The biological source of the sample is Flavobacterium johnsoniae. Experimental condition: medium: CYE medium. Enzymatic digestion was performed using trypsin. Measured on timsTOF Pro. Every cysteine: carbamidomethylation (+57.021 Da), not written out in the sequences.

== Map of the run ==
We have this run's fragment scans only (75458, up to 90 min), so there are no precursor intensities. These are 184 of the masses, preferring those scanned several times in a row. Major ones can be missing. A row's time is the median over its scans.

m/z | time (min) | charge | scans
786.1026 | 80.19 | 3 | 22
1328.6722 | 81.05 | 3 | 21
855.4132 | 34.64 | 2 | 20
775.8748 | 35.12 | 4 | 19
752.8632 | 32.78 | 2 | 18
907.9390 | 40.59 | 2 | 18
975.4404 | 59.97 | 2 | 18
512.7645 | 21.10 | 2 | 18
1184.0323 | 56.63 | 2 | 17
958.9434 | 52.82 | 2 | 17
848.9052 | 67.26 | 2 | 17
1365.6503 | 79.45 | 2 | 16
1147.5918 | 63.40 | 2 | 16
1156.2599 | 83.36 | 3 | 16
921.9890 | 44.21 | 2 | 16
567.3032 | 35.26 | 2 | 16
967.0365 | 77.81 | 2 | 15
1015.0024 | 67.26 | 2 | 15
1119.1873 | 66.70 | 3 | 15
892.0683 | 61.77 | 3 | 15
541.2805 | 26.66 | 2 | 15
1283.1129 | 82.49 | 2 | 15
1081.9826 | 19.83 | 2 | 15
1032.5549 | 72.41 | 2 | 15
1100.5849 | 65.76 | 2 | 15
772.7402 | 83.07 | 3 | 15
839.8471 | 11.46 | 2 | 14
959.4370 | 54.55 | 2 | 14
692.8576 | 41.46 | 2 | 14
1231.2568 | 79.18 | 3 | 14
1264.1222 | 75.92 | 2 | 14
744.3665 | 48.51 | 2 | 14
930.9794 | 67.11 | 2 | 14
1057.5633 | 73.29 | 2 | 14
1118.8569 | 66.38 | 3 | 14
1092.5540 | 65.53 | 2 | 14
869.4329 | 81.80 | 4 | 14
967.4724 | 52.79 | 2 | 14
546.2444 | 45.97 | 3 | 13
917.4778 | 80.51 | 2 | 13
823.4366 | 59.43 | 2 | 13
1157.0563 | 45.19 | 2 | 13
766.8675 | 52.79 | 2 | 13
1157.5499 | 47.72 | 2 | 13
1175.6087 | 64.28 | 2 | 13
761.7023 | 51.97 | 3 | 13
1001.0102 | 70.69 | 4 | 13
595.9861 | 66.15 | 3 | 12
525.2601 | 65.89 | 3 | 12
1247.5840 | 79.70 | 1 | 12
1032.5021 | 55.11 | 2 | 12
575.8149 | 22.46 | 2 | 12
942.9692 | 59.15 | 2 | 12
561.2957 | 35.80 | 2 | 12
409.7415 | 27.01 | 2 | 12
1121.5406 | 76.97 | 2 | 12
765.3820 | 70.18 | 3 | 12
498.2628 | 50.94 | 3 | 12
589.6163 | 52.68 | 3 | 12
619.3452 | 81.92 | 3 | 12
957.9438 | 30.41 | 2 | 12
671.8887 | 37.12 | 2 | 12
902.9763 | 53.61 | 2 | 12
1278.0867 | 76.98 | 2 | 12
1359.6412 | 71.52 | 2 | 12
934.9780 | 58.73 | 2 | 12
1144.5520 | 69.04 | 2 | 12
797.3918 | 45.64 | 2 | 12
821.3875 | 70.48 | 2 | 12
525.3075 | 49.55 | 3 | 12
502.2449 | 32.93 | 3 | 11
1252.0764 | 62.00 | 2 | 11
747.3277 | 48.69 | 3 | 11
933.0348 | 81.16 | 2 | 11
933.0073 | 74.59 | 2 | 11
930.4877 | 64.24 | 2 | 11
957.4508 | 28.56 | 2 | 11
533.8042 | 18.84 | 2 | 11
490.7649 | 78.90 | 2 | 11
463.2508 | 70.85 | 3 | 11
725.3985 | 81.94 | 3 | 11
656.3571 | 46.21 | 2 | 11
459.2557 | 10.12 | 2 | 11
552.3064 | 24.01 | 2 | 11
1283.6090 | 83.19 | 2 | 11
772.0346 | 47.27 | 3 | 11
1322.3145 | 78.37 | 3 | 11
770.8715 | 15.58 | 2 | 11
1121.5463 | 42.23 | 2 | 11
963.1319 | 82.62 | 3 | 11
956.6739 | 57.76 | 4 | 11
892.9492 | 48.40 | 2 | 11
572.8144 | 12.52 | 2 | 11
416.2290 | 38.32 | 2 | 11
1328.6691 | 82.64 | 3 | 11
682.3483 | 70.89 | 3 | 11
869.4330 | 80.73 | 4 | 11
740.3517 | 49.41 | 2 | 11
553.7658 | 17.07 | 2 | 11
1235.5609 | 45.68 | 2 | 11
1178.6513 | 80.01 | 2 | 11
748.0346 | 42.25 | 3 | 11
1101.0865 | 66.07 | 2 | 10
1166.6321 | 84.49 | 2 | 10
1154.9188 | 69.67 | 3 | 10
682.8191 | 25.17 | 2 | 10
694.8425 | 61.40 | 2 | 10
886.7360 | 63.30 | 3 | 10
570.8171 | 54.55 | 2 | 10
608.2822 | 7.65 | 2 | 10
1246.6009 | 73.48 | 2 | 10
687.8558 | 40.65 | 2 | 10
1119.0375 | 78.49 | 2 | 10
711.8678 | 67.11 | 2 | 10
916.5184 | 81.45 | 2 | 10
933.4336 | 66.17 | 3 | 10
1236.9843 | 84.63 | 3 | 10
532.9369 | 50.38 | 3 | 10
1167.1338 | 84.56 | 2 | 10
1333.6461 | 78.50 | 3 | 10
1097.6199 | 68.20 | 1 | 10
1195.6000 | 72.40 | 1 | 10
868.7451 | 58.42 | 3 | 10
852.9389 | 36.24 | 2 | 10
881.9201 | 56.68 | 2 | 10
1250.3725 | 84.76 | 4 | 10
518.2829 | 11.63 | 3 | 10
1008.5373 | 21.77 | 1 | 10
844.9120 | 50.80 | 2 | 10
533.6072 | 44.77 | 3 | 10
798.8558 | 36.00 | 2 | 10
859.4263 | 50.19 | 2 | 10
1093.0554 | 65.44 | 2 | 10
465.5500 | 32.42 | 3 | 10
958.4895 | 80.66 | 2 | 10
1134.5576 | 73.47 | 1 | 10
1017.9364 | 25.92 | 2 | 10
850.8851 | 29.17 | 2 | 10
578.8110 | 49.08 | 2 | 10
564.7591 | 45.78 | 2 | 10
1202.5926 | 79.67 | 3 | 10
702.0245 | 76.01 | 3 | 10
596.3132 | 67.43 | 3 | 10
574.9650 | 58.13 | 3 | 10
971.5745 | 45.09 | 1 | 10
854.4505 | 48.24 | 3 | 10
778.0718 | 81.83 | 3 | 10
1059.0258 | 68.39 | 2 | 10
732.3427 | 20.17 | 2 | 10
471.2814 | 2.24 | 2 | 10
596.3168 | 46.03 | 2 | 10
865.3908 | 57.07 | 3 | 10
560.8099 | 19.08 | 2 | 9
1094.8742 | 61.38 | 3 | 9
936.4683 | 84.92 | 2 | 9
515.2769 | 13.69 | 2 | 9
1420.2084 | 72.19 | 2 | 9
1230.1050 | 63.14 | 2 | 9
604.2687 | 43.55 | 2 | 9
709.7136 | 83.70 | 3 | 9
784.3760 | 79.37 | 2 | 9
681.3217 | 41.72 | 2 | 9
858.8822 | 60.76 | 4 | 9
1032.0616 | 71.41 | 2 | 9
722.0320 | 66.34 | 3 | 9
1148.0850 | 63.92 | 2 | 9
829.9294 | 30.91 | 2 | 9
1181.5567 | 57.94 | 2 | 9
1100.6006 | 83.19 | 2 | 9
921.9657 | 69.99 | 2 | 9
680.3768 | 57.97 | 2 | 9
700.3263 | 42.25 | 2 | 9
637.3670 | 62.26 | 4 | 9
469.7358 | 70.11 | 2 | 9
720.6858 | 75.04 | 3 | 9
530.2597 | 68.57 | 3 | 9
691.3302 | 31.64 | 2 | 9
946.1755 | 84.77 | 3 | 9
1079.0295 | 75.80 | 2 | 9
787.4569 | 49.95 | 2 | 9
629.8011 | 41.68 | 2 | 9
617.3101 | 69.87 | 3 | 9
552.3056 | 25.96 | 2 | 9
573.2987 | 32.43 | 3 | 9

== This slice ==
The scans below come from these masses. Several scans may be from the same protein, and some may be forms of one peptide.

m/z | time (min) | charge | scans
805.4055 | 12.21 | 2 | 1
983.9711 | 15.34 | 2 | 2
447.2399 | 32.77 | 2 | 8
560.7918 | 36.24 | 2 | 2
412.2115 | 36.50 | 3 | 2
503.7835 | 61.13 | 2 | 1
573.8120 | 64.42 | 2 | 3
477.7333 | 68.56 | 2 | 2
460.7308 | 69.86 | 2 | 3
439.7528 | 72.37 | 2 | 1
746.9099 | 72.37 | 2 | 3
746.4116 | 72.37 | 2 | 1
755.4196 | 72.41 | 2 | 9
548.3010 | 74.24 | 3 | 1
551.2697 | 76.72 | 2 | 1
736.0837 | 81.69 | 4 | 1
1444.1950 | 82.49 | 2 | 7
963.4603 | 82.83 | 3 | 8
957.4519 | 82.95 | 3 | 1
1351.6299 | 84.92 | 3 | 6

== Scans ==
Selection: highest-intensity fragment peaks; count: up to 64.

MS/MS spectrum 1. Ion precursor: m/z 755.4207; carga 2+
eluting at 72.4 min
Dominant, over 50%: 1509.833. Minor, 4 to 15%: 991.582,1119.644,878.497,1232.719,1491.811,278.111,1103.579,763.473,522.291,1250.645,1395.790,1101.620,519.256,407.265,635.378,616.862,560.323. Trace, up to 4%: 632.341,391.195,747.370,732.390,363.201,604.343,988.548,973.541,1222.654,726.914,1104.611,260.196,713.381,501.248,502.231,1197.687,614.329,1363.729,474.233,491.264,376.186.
Top candidate: GGYLQIDKLDFIK
How sure: 0.99
Fragment ions: [(1509.833, "prec"), (991.582, "y_8"), (1119.644, "y_9"), (878.497, "y_7"), (1232.719, "y_10"), (278.111, "b_3"), (1103.579, "b_10"), (763.473, "y_6"), (522.291, "y_4"), (1250.645, "b_11"), (1395.790, "y_11"), (1101.620, "y_9-H2O"), (519.256, "b_5"), (407.265, "y_3"), (635.378, "y_5"), (616.862, "y_10++"), (560.323, "y_9++"), (632.341, "b_6"), (391.195, "b_4"), (747.370, "b_7"), (363.201, "a_4"), (604.343, "a_6"), (988.548, "b_9"), (1222.654, "a_11"), (726.914, "y_12++"), (260.196, "y_2"), (501.248, "b_5-H2O"), (502.231, "b_5-NH3"), (614.329, "b_6-H2O"), (1363.729, "b_12"), (491.264, "a_5"), (376.186, "LDF internal")]

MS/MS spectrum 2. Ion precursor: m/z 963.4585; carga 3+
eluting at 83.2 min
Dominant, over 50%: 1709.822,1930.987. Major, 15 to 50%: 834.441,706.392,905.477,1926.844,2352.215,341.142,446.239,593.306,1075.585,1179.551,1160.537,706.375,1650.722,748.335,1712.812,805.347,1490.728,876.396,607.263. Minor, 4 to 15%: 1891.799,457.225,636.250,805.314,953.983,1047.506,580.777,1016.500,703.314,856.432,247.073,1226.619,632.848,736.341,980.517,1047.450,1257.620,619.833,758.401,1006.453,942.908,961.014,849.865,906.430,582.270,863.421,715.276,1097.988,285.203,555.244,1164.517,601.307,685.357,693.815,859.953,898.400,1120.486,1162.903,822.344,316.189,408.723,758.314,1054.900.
Top candidate: LMNTENN[Deamidated]FTLPGADMYLGAQLFDGVR
How sure: 0.60
Competing matches: LMNTENNFTLPGADMYLGAQLFDGVR picked at isotope +1, probability 0.10; LMNTEN[Deamidated]NFTLPGADMYLGAQLFDGVR, probability 0.05; LMN[Deamidated]TENNFTLPGADMYLGAQLFDGVR, probability 0.05
Fragment ions (best match): [(1709.822, "y_16"), (834.441, "y_7"), (706.392, "y_6"), (905.477, "y_8"), (1926.844, "b_17"), (446.239, "y_4"), (593.306, "y_5"), (1075.585, "y_10"), (1179.551, "b_10"), (1650.722, "b_15"), (953.983, "y_18-NH3++"), (703.314, "b_6"), (619.833, "y_11++"), (685.357, "y_12++"), (408.723, "y_7-H2O++")]

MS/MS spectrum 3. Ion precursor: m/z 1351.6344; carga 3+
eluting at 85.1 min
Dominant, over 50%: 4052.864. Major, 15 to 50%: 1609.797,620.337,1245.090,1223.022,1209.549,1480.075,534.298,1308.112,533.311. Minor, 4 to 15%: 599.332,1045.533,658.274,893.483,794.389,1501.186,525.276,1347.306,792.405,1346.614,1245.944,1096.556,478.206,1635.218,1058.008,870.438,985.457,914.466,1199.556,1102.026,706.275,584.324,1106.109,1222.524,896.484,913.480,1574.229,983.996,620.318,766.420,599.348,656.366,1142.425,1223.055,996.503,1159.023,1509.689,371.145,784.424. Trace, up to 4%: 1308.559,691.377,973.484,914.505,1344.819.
Top candidate: GLSIDLGGAFNMDFQATNSFNDQPAGSTTTTTTASGTTVR
How sure: 0.90
Fragment ions: [(4052.864, "prec"), (1609.797, "y_17"), (620.337, "y_6"), (1308.112, "y_26++"), (533.311, "y_5"), (599.332, "b_6"), (1045.533, "b_11"), (893.483, "y_9"), (1635.218, "y_31++"), (1199.556, "y_24-H2O++"), (913.480, "b_10-H2O"), (766.420, "b_9-H2O"), (656.366, "b_7"), (784.424, "b_9"), (691.377, "y_7")]

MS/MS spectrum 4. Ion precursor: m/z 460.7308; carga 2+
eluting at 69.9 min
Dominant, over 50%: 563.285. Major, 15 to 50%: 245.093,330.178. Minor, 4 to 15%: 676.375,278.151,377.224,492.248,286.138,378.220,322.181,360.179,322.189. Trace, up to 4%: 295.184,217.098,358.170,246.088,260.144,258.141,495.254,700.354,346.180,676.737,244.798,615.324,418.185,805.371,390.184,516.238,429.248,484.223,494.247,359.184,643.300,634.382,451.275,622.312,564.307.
Top candidate: D[Dehydrated]FLADVMK
How sure: 0.90
Fragment ions: [(563.285, "y_5"), (245.093, "b_2"), (330.178, "a_3"), (676.375, "y_6"), (278.151, "y_2"), (377.224, "y_3"), (492.248, "y_4"), (286.138, "ADV internal"), (217.098, "a_2"), (358.170, "b_3"), (260.144, "y_2-H2O"), (643.300, "b_6")]

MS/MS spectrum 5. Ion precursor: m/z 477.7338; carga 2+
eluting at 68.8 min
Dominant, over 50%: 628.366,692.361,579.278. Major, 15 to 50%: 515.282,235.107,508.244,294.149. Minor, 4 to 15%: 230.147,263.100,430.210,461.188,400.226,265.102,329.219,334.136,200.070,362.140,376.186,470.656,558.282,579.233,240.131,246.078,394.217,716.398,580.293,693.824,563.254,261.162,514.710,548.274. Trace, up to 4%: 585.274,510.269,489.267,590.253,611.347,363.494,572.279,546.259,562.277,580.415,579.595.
Top candidate: DFLADVM[Oxidation]K
How sure: 0.99
Fragment ions: [(628.366, "y_6-CH4SO"), (692.361, "y_6"), (579.278, "y_5"), (515.282, "y_5-CH4SO"), (235.107, "a_2"), (508.244, "y_4"), (294.149, "y_2"), (230.147, "y_2-CH4SO"), (263.100, "b_2"), (329.219, "y_3-CH4SO"), (362.140, "DVM[Oxidation] internal"), (376.186, "b_3")]

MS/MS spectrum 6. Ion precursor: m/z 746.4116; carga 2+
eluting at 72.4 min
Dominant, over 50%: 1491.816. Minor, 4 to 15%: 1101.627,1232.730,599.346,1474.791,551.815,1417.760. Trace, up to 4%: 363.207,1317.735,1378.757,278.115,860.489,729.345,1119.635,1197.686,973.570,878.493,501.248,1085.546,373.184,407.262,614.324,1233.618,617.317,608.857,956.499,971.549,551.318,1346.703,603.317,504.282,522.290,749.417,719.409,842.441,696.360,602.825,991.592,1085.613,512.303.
Top candidate: unidentified

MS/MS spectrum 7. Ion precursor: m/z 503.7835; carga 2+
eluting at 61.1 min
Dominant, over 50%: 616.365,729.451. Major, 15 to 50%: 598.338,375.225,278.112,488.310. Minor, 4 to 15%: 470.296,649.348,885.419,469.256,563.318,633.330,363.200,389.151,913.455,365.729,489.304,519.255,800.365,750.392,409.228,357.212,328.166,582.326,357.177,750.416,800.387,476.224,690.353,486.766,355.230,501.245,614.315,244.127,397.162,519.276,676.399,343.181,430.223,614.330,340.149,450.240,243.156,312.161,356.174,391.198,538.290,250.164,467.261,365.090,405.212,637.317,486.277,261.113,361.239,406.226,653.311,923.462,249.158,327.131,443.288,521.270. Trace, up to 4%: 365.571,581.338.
Against scan 1, the neutral mass is about 503.27 Da lighter. Recurring here: scan 1's b_3, b_4 and b_5. Moved by the same mass: that scan's y_7 to 375.225 (y_3 here), y_8 to 488.310 (y_4 here), y_9 to 616.365 (y_5 here), y_10 to 729.451 (y_6 here).
Top candidate: GGYLQIDKL
How sure: 0.98
Fragment ions: [(616.365, "y_5"), (729.451, "y_6"), (375.225, "y_3"), (278.112, "b_3"), (488.310, "y_4"), (470.296, "y_4-H2O"), (363.200, "a_4"), (519.255, "b_5"), (357.212, "y_3-H2O"), (357.177, "QID internal"), (501.245, "b_5-H2O"), (244.127, "DK internal"), (614.330, "b_6-H2O"), (391.198, "b_4"), (405.212, "YLQ internal")]

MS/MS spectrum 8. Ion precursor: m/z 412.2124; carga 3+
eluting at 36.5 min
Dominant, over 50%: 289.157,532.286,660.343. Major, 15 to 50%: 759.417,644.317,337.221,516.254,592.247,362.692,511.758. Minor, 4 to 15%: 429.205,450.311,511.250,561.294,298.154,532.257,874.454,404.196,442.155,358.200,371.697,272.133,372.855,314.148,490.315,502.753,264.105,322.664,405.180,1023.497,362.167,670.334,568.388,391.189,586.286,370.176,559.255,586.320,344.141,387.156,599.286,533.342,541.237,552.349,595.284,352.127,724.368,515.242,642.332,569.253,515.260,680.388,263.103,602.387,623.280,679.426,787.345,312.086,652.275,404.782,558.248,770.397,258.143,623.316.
Top candidate: NVFDVQKDNR
How sure: 0.99
Fragment ions: [(289.157, "y_2"), (532.286, "y_4"), (660.343, "y_5"), (759.417, "y_6"), (429.205, "y_7-NH3++"), (511.250, "y_8++"), (874.454, "y_7"), (404.196, "y_3"), (371.697, "y_6-NH3++"), (272.133, "y_2-NH3"), (502.753, "y_8-NH3++"), (387.156, "y_3-NH3"), (642.332, "y_5-H2O"), (515.260, "y_4-NH3"), (263.103, "FD internal"), (558.248, "b_5-NH3")]

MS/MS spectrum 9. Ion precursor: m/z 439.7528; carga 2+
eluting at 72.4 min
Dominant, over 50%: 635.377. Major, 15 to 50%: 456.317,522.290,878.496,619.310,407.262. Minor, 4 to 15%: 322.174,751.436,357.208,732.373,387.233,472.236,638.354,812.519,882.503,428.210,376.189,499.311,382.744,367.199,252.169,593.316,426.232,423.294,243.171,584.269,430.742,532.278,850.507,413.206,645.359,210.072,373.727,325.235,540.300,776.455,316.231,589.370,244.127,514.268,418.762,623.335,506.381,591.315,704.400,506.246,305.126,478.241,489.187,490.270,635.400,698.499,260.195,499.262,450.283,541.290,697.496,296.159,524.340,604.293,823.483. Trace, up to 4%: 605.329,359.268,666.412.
Against scan 1, the neutral mass is about 631.34 Da lighter. Recurring here: scan 1's y_2, y_3, y_4 and y_5. Moved by the same mass: scan 1's b_9 to 357.208 (b_3 here), b_10 to 472.236 (b_4 here), b_11 to 619.310 (b_5 here).
Top candidate: DKLDFIK
How sure: 0.75
Fragment ions: [(635.377, "y_5"), (522.290, "y_4"), (878.496, "prec"), (619.310, "b_5"), (407.262, "y_3"), (357.208, "b_3"), (472.236, "b_4"), (243.171, "y_2-NH3"), (430.742, "prec-H2O++"), (373.727, "y_6-NH3++"), (244.127, "b_2"), (260.195, "y_2")]

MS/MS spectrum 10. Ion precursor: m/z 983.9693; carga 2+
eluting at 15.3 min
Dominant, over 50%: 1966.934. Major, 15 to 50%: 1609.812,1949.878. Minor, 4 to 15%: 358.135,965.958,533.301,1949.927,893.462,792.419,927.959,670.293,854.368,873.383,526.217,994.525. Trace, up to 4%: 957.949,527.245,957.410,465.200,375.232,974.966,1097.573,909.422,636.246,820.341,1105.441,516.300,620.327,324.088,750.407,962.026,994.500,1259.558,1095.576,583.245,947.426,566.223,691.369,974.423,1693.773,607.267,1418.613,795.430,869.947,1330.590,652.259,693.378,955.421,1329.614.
Against scan 3, this peptide measures about 2085.96 Da lighter. Recurring here: scan 3's y_5, y_6, y_7 and y_17.
Top candidate: NDQPAGSTTTTTTASGTTVR
How sure: 0.99
Fragment ions: [(1966.934, "prec"), (1609.812, "y_17"), (358.135, "b_3"), (533.301, "y_5"), (893.462, "y_9"), (792.419, "y_8"), (854.368, "b_9-H2O"), (526.217, "b_5"), (994.525, "y_10"), (375.232, "y_3"), (974.966, "prec-H2O++"), (620.327, "y_6"), (1259.558, "b_13-NH3"), (1095.576, "y_11"), (583.245, "b_6"), (566.223, "b_6-NH3"), (691.369, "y_7"), (1693.773, "b_18"), (1330.590, "b_14-NH3"), (652.259, "b_7-H2O"), (955.421, "b_10-H2O"), (1329.614, "b_14-H2O")]

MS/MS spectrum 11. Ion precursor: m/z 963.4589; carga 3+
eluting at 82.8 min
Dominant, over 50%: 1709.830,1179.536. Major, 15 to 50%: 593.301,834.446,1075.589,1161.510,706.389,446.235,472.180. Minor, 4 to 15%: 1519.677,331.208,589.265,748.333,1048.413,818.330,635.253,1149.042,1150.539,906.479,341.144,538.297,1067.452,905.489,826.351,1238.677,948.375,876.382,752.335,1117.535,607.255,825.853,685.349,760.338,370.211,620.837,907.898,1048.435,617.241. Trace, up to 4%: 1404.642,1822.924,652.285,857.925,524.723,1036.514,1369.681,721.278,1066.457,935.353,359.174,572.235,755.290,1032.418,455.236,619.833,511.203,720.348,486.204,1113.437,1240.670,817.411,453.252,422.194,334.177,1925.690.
Top candidate: LMNTENN[Deamidated]FTLPGADMYLGAQLFDGVR
How sure: 0.50
Competing matches: LMNTEN[Deamidated]NFTLPGADMYLGAQLFDGVR, probability 0.45
Fragment ions (best match): [(1709.830, "y_16"), (1179.536, "b_10"), (593.301, "y_5"), (834.446, "y_7"), (1075.589, "y_10"), (1161.510, "b_10-H2O"), (706.389, "y_6"), (446.235, "y_4"), (1519.677, "b_14"), (331.208, "y_3"), (589.265, "b_5"), (818.330, "b_7"), (635.253, "PGADMY internal"), (1150.539, "y_21++"), (341.144, "PGAD internal"), (538.297, "y_10++"), (905.489, "y_8"), (948.375, "b_8-NH3"), (685.349, "y_12++"), (370.211, "LGAQ internal"), (1048.435, "b_9-H2O"), (1404.642, "b_13"), (1822.924, "y_17"), (1369.681, "y_12"), (1066.457, "b_9"), (359.174, "b_3"), (572.235, "b_5-NH3"), (619.833, "y_11++"), (817.411, "y_7-NH3"), (453.252, "y_8++"), (334.177, "YLG internal")]

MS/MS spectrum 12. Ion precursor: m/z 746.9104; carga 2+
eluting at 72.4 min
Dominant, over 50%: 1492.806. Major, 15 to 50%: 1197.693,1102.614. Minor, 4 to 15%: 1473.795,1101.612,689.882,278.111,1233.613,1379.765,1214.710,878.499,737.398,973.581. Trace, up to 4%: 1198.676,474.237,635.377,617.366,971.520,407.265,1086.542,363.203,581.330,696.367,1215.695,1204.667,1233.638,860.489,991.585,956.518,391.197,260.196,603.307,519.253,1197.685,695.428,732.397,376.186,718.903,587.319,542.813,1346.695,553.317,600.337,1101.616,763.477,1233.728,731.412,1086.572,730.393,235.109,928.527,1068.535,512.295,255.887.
Compared with scan 1, this peptide measures about 17.02 Da lighter. The peaks in common include scan 1's b_3, b_4, y_2, y_3, y_5, y_6, y_7 and y_8. Moved by the same mass: scan 1's b_9 to 971.520, b_10 to 1086.542, b_11 to 1233.613, b_12 to 1346.695, y_9 to 1102.614.
Top candidate: GGYLQ[Ammonia-loss]IDKLDFIK
How sure: 0.75
Fragment ions: [(1492.806, "prec"), (1102.614, "y_9"), (689.882, "y_11++"), (278.111, "b_3"), (1233.613, "b_11"), (878.499, "y_7"), (973.581, "y_8-H2O"), (1198.676, "y_10-NH3"), (635.377, "y_5"), (617.366, "y_5-H2O"), (971.520, "b_9"), (407.265, "y_3"), (1086.542, "b_10"), (363.203, "a_4"), (1215.695, "y_10"), (860.489, "y_7-H2O"), (991.585, "y_8"), (391.197, "b_4"), (260.196, "y_2"), (1197.685, "y_10-H2O"), (376.186, "LDF internal"), (1346.695, "b_12"), (763.477, "y_6"), (1068.535, "b_10-H2O")]

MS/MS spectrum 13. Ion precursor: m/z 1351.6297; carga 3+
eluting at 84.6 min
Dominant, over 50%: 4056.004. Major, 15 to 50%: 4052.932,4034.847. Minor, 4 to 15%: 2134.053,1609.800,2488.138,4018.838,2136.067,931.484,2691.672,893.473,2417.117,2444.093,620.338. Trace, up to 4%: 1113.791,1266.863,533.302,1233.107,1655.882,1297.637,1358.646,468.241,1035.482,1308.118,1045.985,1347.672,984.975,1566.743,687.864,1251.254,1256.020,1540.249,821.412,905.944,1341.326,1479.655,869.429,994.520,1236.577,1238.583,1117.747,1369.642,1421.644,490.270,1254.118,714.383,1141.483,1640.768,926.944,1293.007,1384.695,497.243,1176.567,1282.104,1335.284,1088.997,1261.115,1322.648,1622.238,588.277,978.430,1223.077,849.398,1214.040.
The same precursor as scan 3 and at about the same time. The peaks in common include that scan's y_5, y_6, y_9, y_17 and y_26++.
Top candidate: GLSIDLGGAFNMDFQATNSFNDQPAGSTTTTTTASGTTVR
How sure: 0.90
Fragment ions: [(1609.800, "y_17"), (931.484, "b_10"), (893.473, "y_9"), (2444.093, "b_23"), (620.338, "y_6"), (533.302, "y_5"), (1297.637, "y_13"), (468.241, "b_5-H2O"), (1308.118, "y_26++"), (1566.743, "b_15"), (869.429, "y_18++"), (994.520, "y_10"), (1421.644, "b_14-NH3"), (926.944, "y_19++"), (1384.695, "y_14"), (1176.567, "b_12")]

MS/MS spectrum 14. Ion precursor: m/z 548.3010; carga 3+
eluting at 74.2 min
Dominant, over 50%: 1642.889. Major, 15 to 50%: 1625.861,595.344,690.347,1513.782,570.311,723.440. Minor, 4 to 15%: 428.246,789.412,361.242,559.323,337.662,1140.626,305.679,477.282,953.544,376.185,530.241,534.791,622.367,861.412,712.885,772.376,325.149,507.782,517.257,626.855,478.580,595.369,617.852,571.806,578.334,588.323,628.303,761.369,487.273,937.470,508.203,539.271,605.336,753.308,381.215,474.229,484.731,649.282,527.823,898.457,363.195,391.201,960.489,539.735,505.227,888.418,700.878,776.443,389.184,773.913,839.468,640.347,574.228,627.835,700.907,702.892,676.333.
Top candidate: KDFLADVMKYATIK
How sure: 0.99
Fragment ions: [(1642.889, "prec"), (595.344, "y_5"), (690.347, "b_6"), (570.311, "y_10++"), (723.440, "y_6"), (789.412, "b_7"), (361.242, "y_3"), (477.282, "y_8++"), (953.544, "y_8"), (376.185, "DFL internal"), (534.791, "y_9++"), (772.376, "b_7-NH3"), (626.855, "y_11++"), (617.852, "y_11-H2O++"), (391.201, "b_3")]

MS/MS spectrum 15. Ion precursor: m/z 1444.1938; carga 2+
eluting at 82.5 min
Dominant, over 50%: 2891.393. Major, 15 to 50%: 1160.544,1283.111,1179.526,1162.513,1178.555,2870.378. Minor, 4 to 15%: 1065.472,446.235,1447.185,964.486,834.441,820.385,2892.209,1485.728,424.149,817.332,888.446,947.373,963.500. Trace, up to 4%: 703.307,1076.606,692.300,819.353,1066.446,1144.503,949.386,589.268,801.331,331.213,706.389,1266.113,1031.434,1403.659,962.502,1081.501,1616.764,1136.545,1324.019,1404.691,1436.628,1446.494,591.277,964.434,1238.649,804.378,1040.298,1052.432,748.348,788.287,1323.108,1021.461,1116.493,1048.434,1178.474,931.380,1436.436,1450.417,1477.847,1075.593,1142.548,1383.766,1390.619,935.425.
Top candidate: LMNTENNFTLPGADMYLGAQLFDGVR
How sure: 0.99
Fragment ions: [(1160.544, "b_10-H2O"), (1178.555, "b_10"), (1065.472, "b_9"), (446.235, "y_4"), (834.441, "y_7"), (888.446, "y_8-NH3"), (703.307, "b_6"), (589.268, "b_5"), (331.213, "y_3"), (706.389, "y_6"), (1403.659, "b_13"), (962.502, "y_9"), (964.434, "b_8"), (1238.649, "y_11"), (1048.434, "b_9-NH3"), (1075.593, "y_10")]

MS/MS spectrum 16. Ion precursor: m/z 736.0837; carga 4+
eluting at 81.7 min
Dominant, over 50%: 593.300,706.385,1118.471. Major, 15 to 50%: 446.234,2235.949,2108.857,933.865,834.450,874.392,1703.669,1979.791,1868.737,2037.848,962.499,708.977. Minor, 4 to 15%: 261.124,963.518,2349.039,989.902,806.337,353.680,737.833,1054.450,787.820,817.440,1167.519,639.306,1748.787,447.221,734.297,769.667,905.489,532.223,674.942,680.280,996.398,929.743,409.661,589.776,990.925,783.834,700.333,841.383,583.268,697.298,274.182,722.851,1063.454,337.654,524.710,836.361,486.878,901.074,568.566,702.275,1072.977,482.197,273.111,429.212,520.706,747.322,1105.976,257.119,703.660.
Top candidate: LM[Oxidation]NTENNFTLPGADMYLGAQLFDGVR + a calcium ion in place of two protons (+37.947 Da) (site open)
How sure: 0.40
Fragment ions: [(593.300, "y_5"), (706.385, "y_6"), (446.234, "y_4"), (2235.949, "b_20"), (834.450, "y_7"), (874.392, "y_16++"), (1703.669, "b_15"), (1979.791, "b_17"), (962.499, "y_9"), (261.124, "b_2"), (2349.039, "b_21"), (905.489, "y_8"), (274.182, "y_2"), (1063.454, "b_9-H2O"), (702.275, "b_6-NH3"), (429.212, "y_4-NH3")]

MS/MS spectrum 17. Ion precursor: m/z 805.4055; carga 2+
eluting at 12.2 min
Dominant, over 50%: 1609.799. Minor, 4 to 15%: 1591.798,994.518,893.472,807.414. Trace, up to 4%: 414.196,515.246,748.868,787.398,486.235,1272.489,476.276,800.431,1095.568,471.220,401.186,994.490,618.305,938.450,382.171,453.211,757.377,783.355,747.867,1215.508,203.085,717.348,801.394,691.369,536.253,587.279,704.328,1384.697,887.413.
Relative to scan 10, the neutral mass is about 357.13 Da lighter. The peaks in common include that scan's y_7, y_9, y_10 and y_11.
Top candidate: PAGSTTTTTTASGTTVR
How sure: 0.90
Fragment ions: [(1609.799, "prec"), (994.518, "y_10"), (893.472, "y_9"), (414.196, "b_5"), (515.246, "b_6"), (476.276, "y_4"), (1095.568, "y_11"), (747.867, "y_16-H2O++"), (717.348, "b_8"), (691.369, "y_7"), (1384.697, "y_14")]

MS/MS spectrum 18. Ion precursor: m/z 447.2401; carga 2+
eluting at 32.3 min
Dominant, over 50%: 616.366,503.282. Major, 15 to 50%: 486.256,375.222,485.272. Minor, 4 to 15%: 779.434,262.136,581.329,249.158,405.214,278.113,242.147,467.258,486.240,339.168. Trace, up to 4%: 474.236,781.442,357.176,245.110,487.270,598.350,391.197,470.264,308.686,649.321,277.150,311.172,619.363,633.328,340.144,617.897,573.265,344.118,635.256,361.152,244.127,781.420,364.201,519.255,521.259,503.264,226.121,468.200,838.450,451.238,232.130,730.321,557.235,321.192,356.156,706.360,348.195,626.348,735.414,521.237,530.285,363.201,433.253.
Compared with scan 7, the neutral mass is about 113.09 Da lighter. The peaks in common include scan 7's b_3, b_4 and b_5. Moved by the same mass: that scan's y_3 to 262.136 (y_2 here), y_4 to 375.222 (y_3 here), y_5 to 503.282 (y_4 here), y_6 to 616.366 (y_5 here).
Top candidate: GGYLQIDK
How sure: 0.99
Fragment ions: [(616.366, "y_5"), (503.282, "y_4"), (486.256, "y_4-NH3"), (375.222, "y_3"), (485.272, "y_4-H2O"), (779.434, "y_6"), (262.136, "y_2"), (405.214, "YLQ internal"), (278.113, "b_3"), (357.176, "QID internal"), (245.110, "y_2-NH3"), (598.350, "y_5-H2O"), (391.197, "b_4"), (470.264, "LQID internal"), (308.686, "y_5++"), (244.127, "y_2-H2O"), (519.255, "b_5"), (363.201, "a_4")]

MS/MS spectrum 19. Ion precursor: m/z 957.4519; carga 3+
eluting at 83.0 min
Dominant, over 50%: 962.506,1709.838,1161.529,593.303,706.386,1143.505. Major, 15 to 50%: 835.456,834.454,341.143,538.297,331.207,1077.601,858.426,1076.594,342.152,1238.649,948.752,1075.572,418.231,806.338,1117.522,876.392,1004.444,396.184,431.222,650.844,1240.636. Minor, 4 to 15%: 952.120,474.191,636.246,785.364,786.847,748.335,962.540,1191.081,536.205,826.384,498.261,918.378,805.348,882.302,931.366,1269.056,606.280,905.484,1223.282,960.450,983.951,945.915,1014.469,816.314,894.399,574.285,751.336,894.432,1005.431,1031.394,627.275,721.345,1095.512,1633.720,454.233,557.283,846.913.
Top candidate: LMN[Ammonia-loss]TENNFTLPGADMYLGAQLFDGVR
How sure: 0.20
Competing matches: LMNTENN[Ammonia-loss]FTLPGADMYLGAQLFDGVR, probability 0.10; LMNTEN[Ammonia-loss]NFTLPGADMYLGAQLFDGVR, probability 0.10
Fragment ions (best match): [(962.506, "y_9"), (1709.838, "y_16"), (1161.529, "b_10"), (593.303, "y_5"), (706.386, "y_6"), (1143.505, "b_10-H2O"), (835.456, "y_7 M+1"), (834.454, "y_7"), (341.143, "PGAD internal"), (538.297, "y_10++"), (331.207, "y_3"), (342.152, "b_3"), (1238.649, "y_11"), (1075.572, "y_10"), (905.484, "y_8"), (1031.394, "b_9-NH3"), (846.913, "y_16-NH3++")]

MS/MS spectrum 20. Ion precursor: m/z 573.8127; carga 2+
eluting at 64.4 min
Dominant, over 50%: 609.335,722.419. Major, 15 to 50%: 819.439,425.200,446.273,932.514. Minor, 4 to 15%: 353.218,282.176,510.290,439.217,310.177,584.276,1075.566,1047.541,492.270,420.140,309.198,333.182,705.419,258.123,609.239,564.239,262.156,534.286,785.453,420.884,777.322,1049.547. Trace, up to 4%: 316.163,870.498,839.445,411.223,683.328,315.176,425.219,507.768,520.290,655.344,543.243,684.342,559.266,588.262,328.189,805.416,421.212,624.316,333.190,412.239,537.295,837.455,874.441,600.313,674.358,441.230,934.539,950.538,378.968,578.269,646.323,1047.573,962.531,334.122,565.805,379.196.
Top candidate: VN[Ammonia-loss]LDIYLASR
How sure: 0.75
Fragment ions: [(609.335, "y_5"), (722.419, "y_6"), (819.439, "y_7-H2O"), (425.200, "b_4"), (446.273, "y_4"), (932.514, "y_8-H2O"), (282.176, "a_3"), (439.217, "N[Ammonia-loss]LDI internal"), (310.177, "b_3"), (1047.541, "y_9"), (262.156, "y_2"), (316.163, "y_3-NH3"), (683.328, "b_6-H2O"), (315.176, "y_3-H2O"), (333.190, "y_3"), (837.455, "y_7"), (950.538, "y_8")]

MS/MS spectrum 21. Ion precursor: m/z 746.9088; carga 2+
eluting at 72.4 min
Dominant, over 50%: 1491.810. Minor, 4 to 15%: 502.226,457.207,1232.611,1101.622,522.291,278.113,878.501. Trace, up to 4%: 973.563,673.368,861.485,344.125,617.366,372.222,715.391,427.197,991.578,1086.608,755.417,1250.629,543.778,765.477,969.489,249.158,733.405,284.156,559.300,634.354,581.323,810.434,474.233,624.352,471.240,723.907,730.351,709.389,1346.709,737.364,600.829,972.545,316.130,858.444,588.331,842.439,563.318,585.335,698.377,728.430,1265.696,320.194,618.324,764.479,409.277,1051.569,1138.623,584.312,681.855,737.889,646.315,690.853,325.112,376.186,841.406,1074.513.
Against scan 1, this peptide measures about 17.02 Da lighter. Recurring here: that scan's b_3, y_4, y_7 and y_8. Shifted by that mass: that scan's b_5 to 502.226, b_7 to 730.351, b_12 to 1346.709.
Top candidate: GGYLQ[Ammonia-loss]IDKLDFIK
How sure: 0.60
Fragment ions: [(502.226, "b_5"), (522.291, "y_4"), (278.113, "b_3"), (878.501, "y_7"), (973.563, "y_8-H2O"), (861.485, "y_7-NH3"), (617.366, "y_5-H2O"), (991.578, "y_8"), (543.778, "b_10++"), (474.233, "a_5"), (730.351, "b_7"), (709.389, "y_12-H2O++"), (1346.709, "b_12"), (858.444, "b_8"), (737.889, "prec-H2O++"), (841.406, "b_8-NH3")]

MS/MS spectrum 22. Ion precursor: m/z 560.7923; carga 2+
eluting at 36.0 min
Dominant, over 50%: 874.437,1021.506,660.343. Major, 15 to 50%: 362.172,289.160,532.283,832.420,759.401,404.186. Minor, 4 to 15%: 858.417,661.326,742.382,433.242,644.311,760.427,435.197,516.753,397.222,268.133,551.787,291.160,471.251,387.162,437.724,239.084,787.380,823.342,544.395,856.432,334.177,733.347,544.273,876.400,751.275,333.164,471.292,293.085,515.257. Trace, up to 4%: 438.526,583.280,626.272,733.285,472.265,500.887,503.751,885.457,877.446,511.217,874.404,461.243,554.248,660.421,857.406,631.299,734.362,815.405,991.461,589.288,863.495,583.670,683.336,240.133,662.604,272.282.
Compared with scan 8, this peptide measures about 114.05 Da lighter. Recurring here: that scan's y_2, y_3, y_4, y_5, y_6 and y_7.
Top candidate: VFDVQKDNR
How sure: 0.99
Fragment ions: [(874.437, "y_7"), (1021.506, "y_8"), (660.343, "y_5"), (362.172, "b_3"), (289.160, "y_2"), (532.283, "y_4"), (832.420, "b_7"), (759.401, "y_6"), (404.186, "y_3"), (742.382, "y_6-NH3"), (433.242, "a_4"), (551.787, "prec-H2O++"), (387.162, "y_3-NH3"), (437.724, "y_7++"), (856.432, "y_7-H2O"), (334.177, "a_3"), (515.257, "y_4-NH3"), (461.243, "b_4"), (857.406, "y_7-NH3"), (815.405, "b_7-NH3"), (589.288, "b_5")]

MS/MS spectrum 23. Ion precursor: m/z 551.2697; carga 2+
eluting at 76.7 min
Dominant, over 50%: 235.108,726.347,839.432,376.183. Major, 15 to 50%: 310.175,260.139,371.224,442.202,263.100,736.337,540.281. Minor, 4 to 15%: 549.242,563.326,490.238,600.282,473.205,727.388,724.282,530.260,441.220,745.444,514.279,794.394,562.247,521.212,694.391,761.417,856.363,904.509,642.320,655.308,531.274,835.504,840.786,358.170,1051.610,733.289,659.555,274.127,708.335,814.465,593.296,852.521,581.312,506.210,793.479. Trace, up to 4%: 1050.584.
Against scan 5, this peptide measures about 147.07 Da heavier. The peaks in common include scan 5's b_2 and b_3. Shifted by that mass: that scan's y_2 to 441.220 (y_3 here), y_4 to 655.308 (y_5 here), y_5 to 726.347 (y_6 here), y_6 to 839.432 (y_7 here).
Top candidate: DFLADVMKY
How sure: 0.99
Fragment ions: [(235.108, "a_2"), (726.347, "y_6"), (839.432, "y_7"), (376.183, "b_3"), (310.175, "y_2"), (260.139, "MK internal"), (263.100, "b_2"), (540.281, "y_4"), (441.220, "y_3"), (562.247, "b_5"), (655.308, "y_5"), (358.170, "b_3-H2O"), (708.335, "y_6-H2O")]

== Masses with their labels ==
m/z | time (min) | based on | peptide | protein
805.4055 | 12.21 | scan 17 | PAGSTTTTTTASGTTVR | Porin (A5FJ03)
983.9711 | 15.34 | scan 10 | NDQPAGSTTTTTTASGTTVR | Porin (A5FJ03)
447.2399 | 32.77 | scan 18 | GGYLQIDK | Porin (A5FJ03)
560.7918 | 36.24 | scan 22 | VFDVQKDNR | Porin (A5FJ03)
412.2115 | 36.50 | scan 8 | NVFDVQKDNR | Porin (A5FJ03)
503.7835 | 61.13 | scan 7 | GGYLQIDKL | Porin (A5FJ03)
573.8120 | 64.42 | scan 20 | VN[Ammonia-loss]LDIYLASR (uncertain) | Porin (A5FJ03), if the peptide is right
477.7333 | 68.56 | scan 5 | DFLADVM[Oxidation]K | Porin (A5FJ03)
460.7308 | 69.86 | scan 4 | D[Dehydrated]FLADVMK | Porin (A5FJ03)
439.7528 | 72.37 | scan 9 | DKLDFIK (uncertain) | Porin (A5FJ03), if the peptide is right
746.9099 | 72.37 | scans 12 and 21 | GGYLQ[Ammonia-loss]IDKLDFIK (uncertain) | Porin (A5FJ03), if the peptide is right
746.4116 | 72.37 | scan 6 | unlabelled | -
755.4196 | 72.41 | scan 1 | GGYLQIDKLDFIK | Porin (A5FJ03)
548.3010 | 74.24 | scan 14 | KDFLADVMKYATIK | Porin (A5FJ03)
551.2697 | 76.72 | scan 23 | DFLADVMKY | Porin (A5FJ03)
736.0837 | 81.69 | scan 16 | LM[Oxidation]NTENNFTLPGADMYLGAQLFDGVR, carrying a calcium ion in place of two protons (+37.947 Da) at an undetermined site (only a guess) | Porin (A5FJ03), if the peptide is right
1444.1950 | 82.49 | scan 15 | LMNTENNFTLPGADMYLGAQLFDGVR | Porin (A5FJ03)
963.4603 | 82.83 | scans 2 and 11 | LMNTENN[Deamidated]FTLPGADMYLGAQLFDGVR (uncertain) | Porin (A5FJ03), if the peptide is right
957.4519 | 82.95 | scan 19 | LMN[Ammonia-loss]TENNFTLPGADMYLGAQLFDGVR (only a guess) | Porin (A5FJ03), if the peptide is right
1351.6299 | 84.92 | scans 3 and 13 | GLSIDLGGAFNMDFQATNSFNDQPAGSTTTTTTASGTTVR | Porin (A5FJ03)

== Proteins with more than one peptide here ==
- Scans 1, 3, 4, 5, 7, 8, 10, 11, 13, 14, 15, 17, 18, 22 and 23: 12 peptides of Porin (Fjoh_1779, A5FJ03). These scans cover residues 38-47, 51-90, 97-122 and 141-167 of its 483 residues. Scans 2, 9, 12, 16, 19, 20 and 21 may belong here too.